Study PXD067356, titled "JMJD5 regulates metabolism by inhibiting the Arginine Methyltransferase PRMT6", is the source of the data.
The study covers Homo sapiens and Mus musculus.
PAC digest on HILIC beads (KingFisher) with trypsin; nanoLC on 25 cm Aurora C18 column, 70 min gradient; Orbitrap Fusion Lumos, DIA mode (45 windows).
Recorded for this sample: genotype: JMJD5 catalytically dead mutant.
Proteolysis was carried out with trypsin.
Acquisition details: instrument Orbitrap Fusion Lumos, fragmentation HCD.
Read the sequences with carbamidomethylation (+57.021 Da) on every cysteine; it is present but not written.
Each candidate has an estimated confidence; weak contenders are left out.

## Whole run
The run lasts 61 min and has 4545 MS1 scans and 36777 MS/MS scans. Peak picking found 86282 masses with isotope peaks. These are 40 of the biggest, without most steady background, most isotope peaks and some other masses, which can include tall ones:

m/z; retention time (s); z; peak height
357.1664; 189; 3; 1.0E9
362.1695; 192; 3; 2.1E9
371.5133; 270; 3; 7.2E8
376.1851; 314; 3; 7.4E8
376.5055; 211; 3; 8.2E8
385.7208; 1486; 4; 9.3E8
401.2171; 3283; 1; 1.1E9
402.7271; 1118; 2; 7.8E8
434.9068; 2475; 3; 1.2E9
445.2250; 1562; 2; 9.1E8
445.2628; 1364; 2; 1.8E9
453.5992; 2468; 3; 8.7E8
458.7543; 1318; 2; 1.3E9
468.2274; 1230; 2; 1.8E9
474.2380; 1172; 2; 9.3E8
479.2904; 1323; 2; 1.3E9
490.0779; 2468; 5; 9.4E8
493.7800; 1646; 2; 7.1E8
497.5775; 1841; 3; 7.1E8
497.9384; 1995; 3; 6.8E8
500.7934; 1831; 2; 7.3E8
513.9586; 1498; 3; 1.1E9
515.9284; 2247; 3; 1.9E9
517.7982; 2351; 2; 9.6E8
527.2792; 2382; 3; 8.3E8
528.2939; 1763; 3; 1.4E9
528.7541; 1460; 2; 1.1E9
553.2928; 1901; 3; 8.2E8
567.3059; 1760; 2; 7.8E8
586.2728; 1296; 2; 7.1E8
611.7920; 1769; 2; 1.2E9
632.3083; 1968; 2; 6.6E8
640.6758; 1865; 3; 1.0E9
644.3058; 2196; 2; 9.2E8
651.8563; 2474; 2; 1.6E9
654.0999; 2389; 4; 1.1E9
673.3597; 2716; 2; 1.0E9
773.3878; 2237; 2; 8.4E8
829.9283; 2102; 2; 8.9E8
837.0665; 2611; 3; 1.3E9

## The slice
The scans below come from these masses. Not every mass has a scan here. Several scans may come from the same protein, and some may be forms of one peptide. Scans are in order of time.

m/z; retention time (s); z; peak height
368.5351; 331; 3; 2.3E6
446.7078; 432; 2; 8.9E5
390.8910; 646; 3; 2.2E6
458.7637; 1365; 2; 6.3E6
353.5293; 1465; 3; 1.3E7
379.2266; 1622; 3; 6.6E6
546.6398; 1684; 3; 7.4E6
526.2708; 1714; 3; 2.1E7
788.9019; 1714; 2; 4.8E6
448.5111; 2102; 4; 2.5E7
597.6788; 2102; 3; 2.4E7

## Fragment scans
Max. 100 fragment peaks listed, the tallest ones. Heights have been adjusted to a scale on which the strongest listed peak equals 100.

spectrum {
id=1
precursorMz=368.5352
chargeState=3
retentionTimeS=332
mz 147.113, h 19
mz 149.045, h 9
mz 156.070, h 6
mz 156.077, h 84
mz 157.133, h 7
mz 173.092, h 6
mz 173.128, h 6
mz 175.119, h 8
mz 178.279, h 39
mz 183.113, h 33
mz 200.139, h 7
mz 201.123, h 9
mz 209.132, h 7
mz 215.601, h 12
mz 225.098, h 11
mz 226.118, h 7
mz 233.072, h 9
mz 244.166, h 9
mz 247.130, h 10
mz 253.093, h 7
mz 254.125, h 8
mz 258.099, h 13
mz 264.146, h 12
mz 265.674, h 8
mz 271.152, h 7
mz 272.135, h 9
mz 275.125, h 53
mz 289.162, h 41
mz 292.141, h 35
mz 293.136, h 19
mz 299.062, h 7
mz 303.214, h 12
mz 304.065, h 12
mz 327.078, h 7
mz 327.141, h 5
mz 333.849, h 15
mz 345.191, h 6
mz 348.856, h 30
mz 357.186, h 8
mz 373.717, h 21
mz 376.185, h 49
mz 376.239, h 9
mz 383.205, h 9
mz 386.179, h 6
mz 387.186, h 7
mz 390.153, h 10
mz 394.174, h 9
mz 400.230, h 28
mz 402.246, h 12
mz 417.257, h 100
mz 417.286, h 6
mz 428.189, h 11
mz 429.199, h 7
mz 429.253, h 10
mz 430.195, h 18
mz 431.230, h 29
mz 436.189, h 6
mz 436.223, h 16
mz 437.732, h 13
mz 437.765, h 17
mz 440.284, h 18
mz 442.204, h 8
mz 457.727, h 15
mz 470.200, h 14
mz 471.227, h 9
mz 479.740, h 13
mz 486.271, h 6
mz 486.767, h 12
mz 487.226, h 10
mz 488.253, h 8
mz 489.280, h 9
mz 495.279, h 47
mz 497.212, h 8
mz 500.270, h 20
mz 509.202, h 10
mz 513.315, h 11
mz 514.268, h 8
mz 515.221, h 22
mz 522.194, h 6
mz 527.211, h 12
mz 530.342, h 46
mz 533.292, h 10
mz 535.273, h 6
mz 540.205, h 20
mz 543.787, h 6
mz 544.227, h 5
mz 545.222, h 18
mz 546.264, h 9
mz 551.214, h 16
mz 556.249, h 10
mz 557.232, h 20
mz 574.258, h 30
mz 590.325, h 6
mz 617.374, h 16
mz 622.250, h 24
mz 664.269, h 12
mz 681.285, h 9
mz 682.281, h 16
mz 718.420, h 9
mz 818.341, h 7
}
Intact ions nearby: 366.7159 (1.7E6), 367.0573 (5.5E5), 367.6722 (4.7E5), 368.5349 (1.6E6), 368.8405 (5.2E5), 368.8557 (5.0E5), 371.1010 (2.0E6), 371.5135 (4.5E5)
Annotated peaks: 147.113 y1, 209.132 y3²⁺, 265.674 y4²⁺, 303.214 y2, 345.191 int RTS, 386.179 b3, 400.230 y3-NH3, 417.257 y3, 429.253 y7-NH3²⁺, 437.765 y7²⁺, 470.200 b4-NH3, 486.271 y8-H2O²⁺, 486.767 y8-NH3²⁺, 487.226 b4, 495.279 y8²⁺, 513.315 y4-NH3, 530.342 y4, 546.264 a5, 556.249 b5-H2O, 557.232 b5-NH3, 574.258 b5, 617.374 y5, 718.420 y6
Sequence: NDRTSLNRK
Confidence: secure

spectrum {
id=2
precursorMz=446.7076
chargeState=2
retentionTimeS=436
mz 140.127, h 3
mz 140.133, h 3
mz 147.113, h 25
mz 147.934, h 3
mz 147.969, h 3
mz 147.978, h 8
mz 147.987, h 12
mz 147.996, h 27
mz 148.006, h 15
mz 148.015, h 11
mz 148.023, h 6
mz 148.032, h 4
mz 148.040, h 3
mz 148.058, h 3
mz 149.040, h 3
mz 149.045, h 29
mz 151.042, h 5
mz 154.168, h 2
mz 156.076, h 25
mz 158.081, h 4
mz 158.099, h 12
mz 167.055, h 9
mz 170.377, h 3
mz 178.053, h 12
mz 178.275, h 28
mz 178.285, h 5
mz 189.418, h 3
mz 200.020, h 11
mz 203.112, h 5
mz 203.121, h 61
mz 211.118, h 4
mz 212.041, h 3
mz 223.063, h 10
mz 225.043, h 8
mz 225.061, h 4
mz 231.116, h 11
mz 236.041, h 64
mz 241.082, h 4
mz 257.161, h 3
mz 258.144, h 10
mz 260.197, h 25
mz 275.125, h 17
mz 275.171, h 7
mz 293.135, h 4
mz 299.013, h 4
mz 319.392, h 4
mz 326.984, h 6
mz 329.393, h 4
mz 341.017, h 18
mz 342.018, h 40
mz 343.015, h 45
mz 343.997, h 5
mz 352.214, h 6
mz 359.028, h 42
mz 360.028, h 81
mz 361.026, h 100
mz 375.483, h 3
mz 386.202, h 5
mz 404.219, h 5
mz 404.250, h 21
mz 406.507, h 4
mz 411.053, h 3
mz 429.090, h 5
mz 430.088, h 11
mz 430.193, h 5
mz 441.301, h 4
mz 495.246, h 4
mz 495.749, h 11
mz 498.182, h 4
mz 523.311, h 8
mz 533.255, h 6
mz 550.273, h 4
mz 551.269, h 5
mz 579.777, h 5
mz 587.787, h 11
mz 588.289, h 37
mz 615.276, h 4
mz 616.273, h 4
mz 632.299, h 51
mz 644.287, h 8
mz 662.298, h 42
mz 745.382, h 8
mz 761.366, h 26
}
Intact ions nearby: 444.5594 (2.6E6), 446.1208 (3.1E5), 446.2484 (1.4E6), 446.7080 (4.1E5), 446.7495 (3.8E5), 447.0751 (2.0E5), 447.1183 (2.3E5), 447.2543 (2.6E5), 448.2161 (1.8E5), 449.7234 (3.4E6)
Annotated peaks: 147.113 y1, 203.121 a2, 231.116 b2, 257.161 y2-H2O, 258.144 y2-NH3, 275.171 y2, 386.202 y3-H2O, 533.255 y4, 644.287 y5-H2O, 662.298 y5, 761.366 y6
Sequence: MVEEEQK
Confidence: secure

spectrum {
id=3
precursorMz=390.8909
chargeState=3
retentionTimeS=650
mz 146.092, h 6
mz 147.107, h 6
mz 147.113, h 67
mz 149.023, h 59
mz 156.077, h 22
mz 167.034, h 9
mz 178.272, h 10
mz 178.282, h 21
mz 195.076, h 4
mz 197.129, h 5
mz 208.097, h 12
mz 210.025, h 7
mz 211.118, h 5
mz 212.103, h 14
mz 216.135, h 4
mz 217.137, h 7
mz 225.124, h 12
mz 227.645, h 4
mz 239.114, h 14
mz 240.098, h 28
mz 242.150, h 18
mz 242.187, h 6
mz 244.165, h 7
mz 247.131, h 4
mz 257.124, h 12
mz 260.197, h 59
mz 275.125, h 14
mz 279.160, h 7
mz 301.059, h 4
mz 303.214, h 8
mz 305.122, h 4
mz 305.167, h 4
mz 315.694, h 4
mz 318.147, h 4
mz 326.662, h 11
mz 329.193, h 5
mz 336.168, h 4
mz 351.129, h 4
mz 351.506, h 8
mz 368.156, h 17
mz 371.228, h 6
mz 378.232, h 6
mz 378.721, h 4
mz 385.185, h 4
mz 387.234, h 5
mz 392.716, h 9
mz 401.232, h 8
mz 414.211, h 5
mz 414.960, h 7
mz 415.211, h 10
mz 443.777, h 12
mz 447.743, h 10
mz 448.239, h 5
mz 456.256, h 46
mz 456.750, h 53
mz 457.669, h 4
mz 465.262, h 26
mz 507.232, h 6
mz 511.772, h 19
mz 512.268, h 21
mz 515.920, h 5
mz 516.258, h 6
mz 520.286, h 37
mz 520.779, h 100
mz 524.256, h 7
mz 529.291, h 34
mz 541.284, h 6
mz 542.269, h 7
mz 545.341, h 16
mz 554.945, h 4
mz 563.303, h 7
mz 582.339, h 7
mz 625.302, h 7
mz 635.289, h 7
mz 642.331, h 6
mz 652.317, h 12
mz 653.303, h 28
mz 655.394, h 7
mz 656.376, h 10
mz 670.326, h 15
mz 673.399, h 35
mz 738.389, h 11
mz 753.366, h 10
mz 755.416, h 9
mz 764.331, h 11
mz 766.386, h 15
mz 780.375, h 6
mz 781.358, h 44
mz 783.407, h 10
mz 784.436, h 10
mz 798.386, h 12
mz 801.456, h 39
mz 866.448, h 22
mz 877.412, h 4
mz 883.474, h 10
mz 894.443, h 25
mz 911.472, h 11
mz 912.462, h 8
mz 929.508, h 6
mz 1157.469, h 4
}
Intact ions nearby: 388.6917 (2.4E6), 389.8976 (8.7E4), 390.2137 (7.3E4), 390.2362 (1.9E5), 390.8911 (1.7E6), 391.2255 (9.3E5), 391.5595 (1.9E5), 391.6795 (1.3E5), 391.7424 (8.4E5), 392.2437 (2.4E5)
Annotated peaks: 147.113 y1, 225.124 b2-NH3, 242.150 b2, 242.187 y2-H2O, 257.124 int QQ, 260.197 y2, 371.228 y3-H2O, 385.185 int QQQ, 392.716 y6-NH3²⁺, 401.232 y6²⁺, 414.211 int QRE, 456.256 y7-H2O²⁺, 456.750 y7-NH3²⁺, 465.262 y7²⁺, 520.286 y8-H2O²⁺, 520.779 y8-NH3²⁺, 529.291 y8²⁺, 541.284 int QQQR, 542.269 int QQRE, 545.341 y4, 655.394 y5-H2O, 656.376 y5-NH3, 673.399 y5, 784.436 y6-NH3, 801.456 y6, 883.474 a7, 894.443 b7-NH3, 911.472 b7, 929.508 y7
Sequence: LQQQQRELK
Confidence: secure

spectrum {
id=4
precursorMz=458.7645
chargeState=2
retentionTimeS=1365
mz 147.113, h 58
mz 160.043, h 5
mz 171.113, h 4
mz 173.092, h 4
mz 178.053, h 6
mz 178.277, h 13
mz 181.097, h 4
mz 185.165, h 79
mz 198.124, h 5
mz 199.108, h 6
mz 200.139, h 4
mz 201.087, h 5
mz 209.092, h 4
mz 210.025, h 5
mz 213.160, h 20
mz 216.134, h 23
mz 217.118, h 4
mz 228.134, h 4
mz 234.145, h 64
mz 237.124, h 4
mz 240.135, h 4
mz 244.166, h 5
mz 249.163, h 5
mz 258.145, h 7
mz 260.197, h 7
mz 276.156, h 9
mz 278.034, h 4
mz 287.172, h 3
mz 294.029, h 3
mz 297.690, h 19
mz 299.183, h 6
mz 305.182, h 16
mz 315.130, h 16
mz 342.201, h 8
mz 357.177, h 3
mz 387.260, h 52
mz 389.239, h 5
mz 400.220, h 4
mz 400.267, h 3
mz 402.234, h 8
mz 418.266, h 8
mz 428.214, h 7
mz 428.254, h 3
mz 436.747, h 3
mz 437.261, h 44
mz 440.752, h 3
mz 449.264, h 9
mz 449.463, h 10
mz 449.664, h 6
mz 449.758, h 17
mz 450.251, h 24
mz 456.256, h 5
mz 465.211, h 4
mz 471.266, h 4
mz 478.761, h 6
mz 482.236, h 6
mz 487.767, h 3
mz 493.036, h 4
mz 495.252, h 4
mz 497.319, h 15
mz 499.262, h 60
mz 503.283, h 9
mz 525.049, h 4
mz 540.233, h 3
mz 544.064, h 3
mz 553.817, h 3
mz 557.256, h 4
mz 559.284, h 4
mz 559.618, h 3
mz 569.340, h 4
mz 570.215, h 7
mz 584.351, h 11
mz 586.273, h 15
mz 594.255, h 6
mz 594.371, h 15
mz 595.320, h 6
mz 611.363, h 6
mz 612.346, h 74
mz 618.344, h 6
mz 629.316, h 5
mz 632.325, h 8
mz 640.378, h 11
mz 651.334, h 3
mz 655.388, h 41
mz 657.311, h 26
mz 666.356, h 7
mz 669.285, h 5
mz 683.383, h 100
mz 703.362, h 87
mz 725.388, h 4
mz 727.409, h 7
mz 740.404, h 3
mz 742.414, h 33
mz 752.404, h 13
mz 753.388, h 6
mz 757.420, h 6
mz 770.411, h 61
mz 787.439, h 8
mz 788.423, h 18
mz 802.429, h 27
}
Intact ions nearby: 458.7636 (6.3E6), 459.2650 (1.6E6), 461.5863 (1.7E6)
Annotated peaks: 147.113 y1, 173.092 int AE-CO, 201.087 int AE, 216.134 y2-H2O, 217.118 y2-NH3, 234.145 y2, 287.172 y3-H2O, 299.183 b2, 305.182 y3, 418.266 y4, 449.758 p-H2O²⁺, 450.251 p-NH3²⁺, 471.266 a4, 482.236 b4-NH3, 499.262 b4, 584.351 a5, 595.320 b5-NH3, 612.346 b5, 618.344 y6, 655.388 a6, 666.356 b6-NH3, 683.383 b6, 752.404 b7-H2O, 753.388 b7-NH3, 757.420 y7-NH3, 770.411 b7
Sequence: [Carbamyl]-VRAEIASK
Confidence: probable

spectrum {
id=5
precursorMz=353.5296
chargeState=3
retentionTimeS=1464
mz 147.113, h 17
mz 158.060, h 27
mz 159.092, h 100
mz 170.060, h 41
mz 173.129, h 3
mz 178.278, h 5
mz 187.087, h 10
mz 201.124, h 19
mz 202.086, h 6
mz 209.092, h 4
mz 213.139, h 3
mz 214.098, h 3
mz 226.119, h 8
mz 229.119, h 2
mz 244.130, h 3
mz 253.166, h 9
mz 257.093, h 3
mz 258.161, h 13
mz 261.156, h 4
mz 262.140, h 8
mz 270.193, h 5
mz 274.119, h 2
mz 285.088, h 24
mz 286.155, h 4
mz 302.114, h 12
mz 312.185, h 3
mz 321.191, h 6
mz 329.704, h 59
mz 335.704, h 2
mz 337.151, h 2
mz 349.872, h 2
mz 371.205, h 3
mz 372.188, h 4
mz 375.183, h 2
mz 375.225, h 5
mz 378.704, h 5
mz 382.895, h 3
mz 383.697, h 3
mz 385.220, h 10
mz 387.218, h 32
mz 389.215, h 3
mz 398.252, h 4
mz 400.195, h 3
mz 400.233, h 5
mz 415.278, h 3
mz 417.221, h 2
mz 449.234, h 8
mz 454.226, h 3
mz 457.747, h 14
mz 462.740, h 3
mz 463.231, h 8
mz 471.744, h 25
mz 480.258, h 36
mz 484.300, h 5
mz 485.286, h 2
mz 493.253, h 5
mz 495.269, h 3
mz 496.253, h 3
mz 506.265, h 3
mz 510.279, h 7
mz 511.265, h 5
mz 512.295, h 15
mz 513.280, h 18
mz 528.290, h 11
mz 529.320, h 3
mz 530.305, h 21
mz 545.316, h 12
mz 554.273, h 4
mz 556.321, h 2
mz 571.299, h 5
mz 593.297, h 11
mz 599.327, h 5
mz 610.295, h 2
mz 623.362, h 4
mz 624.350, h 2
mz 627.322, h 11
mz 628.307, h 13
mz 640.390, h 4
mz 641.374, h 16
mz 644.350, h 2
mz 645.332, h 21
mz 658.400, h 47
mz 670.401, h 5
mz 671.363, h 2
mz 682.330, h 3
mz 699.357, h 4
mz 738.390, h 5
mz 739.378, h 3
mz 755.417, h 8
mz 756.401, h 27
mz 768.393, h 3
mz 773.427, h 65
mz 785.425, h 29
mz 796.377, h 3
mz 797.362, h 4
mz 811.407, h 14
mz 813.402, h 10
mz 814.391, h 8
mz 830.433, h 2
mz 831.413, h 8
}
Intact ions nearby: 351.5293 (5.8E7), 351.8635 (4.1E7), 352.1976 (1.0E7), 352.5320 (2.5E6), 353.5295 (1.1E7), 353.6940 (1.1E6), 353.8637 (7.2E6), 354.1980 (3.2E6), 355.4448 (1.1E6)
Annotated peaks: 147.113 y1, 159.092 imm W, 201.124 int DL-CO, 229.119 int DL, 244.130 y2-NH3, 258.161 a2, 261.156 y2, 270.193 int LR, 274.119 int WD-CO, 286.155 b2, 302.114 int WD, 321.191 y5-NH3²⁺, 329.704 y5²⁺, 371.205 y3-H2O, 372.188 y3-NH3, 378.704 y6-NH3²⁺, 385.220 int DLR, 387.218 y6²⁺, 389.215 y3, 398.252 int LRQ, 471.744 y7-NH3²⁺, 480.258 y7²⁺, 496.253 b4-H2O, 512.295 int LRQN, 513.280 int DLRQ, 528.290 y4-NH3, 545.316 y4, 571.299 int WDLR, 641.374 y5-NH3, 658.400 y5, 755.417 y6-H2O, 756.401 y6-NH3, 773.427 y6
Sequence: VWDLRQNK
Confidence: secure

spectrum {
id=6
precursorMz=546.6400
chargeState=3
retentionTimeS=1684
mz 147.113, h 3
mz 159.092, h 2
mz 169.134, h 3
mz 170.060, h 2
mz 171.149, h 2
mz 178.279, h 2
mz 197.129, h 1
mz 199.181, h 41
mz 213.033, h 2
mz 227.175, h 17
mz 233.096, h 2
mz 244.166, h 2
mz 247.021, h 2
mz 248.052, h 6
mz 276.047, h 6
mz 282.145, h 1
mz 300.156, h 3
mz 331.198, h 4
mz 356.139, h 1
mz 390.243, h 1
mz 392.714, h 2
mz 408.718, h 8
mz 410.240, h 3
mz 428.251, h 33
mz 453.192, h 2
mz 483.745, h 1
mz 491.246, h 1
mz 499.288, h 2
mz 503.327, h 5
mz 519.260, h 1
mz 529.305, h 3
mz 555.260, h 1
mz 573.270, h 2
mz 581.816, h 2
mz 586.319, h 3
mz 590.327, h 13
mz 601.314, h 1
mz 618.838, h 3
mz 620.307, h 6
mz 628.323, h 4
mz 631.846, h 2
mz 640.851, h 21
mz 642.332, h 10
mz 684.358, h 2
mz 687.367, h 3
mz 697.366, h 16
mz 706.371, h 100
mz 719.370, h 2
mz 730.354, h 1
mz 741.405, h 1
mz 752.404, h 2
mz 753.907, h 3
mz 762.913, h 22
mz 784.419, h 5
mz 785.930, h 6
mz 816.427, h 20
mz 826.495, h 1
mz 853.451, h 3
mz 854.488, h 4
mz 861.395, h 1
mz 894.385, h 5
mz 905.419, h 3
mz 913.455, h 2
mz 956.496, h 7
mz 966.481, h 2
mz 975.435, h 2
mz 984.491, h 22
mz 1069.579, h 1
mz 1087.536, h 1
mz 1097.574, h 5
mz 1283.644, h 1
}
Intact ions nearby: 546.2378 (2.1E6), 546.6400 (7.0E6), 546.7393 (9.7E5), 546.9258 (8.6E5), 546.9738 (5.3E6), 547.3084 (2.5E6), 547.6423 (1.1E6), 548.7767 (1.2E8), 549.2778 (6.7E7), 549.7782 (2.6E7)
Annotated peaks: 147.113 y1, 199.181 a2, 227.175 b2, 233.096 int MT, 282.145 int PPS, 331.198 y3, 392.714 y8²⁺, 410.240 y4-H2O, 428.251 y4, 499.288 y5, 581.816 y12-NH3²⁺, 586.319 y6, 590.327 y12²⁺, 631.846 y13-H2O²⁺, 640.851 y13²⁺, 687.367 y7, 697.366 y14-H2O²⁺, 706.371 y14²⁺, 753.907 y15-H2O²⁺, 762.913 y15²⁺, 784.419 y8, 826.495 a8, 854.488 b8
Sequence: LLMTPRAAPTSAPPSK
Confidence: secure

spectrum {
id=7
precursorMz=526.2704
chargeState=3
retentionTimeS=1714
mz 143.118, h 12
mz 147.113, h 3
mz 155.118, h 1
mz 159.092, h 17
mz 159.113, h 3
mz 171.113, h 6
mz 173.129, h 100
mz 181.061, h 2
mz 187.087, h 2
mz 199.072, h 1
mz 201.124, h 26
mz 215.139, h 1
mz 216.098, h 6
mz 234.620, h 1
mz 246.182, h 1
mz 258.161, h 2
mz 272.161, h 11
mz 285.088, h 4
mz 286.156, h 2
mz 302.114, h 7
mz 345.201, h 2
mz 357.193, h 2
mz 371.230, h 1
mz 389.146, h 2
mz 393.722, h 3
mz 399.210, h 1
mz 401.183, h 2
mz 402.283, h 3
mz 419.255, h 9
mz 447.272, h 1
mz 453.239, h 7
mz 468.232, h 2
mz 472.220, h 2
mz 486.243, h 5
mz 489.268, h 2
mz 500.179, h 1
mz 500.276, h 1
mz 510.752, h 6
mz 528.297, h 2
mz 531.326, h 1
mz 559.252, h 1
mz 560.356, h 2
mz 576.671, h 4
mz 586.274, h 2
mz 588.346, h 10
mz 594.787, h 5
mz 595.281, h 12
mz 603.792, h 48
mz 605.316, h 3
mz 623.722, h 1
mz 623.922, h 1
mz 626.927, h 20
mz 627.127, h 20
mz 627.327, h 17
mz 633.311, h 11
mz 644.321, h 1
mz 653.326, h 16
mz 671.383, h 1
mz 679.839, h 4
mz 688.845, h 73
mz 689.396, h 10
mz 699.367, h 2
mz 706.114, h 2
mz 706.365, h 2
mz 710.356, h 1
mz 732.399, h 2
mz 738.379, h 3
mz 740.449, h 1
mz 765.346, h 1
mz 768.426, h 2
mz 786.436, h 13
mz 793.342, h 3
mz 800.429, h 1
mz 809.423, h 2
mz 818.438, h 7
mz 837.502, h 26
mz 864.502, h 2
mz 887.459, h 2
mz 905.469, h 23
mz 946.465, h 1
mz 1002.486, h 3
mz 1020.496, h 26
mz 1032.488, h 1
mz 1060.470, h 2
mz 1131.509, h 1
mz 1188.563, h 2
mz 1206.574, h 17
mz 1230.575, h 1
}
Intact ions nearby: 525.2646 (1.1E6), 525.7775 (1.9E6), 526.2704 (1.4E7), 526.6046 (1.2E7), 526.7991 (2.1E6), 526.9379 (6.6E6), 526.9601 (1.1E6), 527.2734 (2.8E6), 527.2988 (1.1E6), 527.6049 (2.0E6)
Annotated peaks: 143.118 int VA-CO, 147.113 y1, 159.092 imm W, 171.113 int VA, 173.129 a2, 201.124 b2, 246.182 y2, 258.161 int VW-CO, 272.161 b3, 286.156 int VW, 302.114 int WD, 345.201 y6²⁺, 357.193 int AVW, 371.230 b4, 389.146 int WDS, 401.183 int VWD, 402.283 y3, 453.239 y8²⁺, 472.220 int AVWD, 510.752 y9²⁺, 531.326 y4, 588.346 y5, 594.787 y10-H2O²⁺, 595.281 y10-NH3²⁺, 603.792 y10²⁺, 644.321 y11-H2O²⁺, 653.326 y11²⁺, 671.383 y6-H2O, 679.839 y12-H2O²⁺, 688.845 y12²⁺, 689.396 y6, 738.379 y13²⁺, 800.429 y7-H2O, 818.438 y7, 887.459 y8-H2O, 905.469 y8, 1002.486 y9-H2O, 1020.496 y9, 1188.563 y10-H2O, 1206.574 y10
Sequence: TVAVWDSETGERVK
Confidence: secure
Further peaks fit a co-eluting peptide: RNQSFCPTVNLDK/3 at m/z 526.93, with 399.210 b3, 486.243 b4, 489.268 y4, 633.311 b5, 786.436 y7, 793.342 b6, 946.465 y8

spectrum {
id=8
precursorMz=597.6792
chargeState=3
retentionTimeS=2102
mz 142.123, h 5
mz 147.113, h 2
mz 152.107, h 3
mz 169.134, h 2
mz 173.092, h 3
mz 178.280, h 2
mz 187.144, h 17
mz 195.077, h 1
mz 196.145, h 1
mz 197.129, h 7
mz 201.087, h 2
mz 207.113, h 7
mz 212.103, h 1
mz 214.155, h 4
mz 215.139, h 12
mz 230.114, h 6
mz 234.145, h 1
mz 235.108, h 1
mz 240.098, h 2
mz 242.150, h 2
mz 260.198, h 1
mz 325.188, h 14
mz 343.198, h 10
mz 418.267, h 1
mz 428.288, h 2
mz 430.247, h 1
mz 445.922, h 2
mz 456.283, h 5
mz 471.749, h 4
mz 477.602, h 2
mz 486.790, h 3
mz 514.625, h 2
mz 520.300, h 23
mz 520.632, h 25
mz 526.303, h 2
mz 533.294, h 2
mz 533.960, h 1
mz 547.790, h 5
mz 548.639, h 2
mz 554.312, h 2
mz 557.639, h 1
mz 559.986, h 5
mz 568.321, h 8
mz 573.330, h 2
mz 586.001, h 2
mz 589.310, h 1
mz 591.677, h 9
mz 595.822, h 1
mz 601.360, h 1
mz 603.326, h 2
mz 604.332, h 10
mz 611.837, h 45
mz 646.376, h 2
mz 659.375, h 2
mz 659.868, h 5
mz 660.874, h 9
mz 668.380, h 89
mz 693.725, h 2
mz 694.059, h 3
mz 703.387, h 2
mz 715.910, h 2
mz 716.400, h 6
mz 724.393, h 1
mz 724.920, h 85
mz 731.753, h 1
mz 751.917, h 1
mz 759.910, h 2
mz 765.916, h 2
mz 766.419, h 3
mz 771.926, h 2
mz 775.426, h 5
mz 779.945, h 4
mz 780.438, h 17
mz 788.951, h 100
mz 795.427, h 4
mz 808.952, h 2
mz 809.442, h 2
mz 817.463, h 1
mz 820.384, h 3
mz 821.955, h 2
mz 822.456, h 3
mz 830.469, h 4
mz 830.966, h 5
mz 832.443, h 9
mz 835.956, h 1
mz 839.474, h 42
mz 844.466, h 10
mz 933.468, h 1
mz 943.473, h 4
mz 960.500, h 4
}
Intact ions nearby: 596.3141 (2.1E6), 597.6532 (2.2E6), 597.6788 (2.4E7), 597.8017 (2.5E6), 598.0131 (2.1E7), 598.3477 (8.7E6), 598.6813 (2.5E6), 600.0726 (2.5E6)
Annotated peaks: 147.113 y1, 187.144 a2, 197.129 b2-H2O, 212.103 int TQ-H2O, 214.155 int QI-CO, 215.139 b2, 230.114 int TQ, 242.150 int QI, 325.188 b3-H2O, 343.198 b3, 428.288 a4, 430.247 y7²⁺, 456.283 b4, 486.790 y8²⁺, 526.303 y13³⁺, 559.986 y14³⁺, 568.321 y9²⁺, 591.677 p-H2O³⁺, 603.326 y10-NH3²⁺, 611.837 y10²⁺, 659.375 y11-H2O²⁺, 659.868 y11-NH3²⁺, 668.380 y11²⁺, 703.387 y6, 715.910 y12-H2O²⁺, 724.920 y12²⁺, 779.945 y13-H2O²⁺, 780.438 y13-NH3²⁺, 788.951 y13²⁺, 830.469 y14-H2O²⁺, 830.966 y14-NH3²⁺, 839.474 y14²⁺
Sequence: LTQILSYLRQGTRNK
Confidence: secure

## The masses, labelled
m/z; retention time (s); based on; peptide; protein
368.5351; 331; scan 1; NDRTSLNRK; MRPL46
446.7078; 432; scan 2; MVEEEQK; PCM1
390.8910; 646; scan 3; LQQQQRELK; PCM1
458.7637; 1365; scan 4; [Carbamyl]-VRAEIASK; IK
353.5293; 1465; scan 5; VWDLRQNK; SNRNP40
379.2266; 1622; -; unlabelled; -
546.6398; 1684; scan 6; LLMTPRAAPTSAPPSK; IK
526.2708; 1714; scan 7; TVAVWDSETGERVK; SNRNP40
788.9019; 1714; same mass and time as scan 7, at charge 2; TVAVWDSETGERVK; SNRNP40
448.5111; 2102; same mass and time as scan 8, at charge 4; LTQILSYLRQGTRNK; IK
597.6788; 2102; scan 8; LTQILSYLRQGTRNK; IK

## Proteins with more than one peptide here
- Scans 2 and 3: 2 peptides of Pericentriolar material 1 protein (PCM1, Q15154). These scans cover residues 739-747 and 1985-1991 of its 2024 residues.
- Scans 4, 6 and 8: 3 peptides of Protein Red (IK, Q13123). These scans cover residues 39-54, 174-181 and 282-296 of its 557 residues.
- Scans 5 and 7: 2 peptides of U5 small nuclear ribonucleoprotein 40 kDa protein (SNRNP40, Q96DI7). These scans cover residues 132-145 and 219-226 of its 357 residues.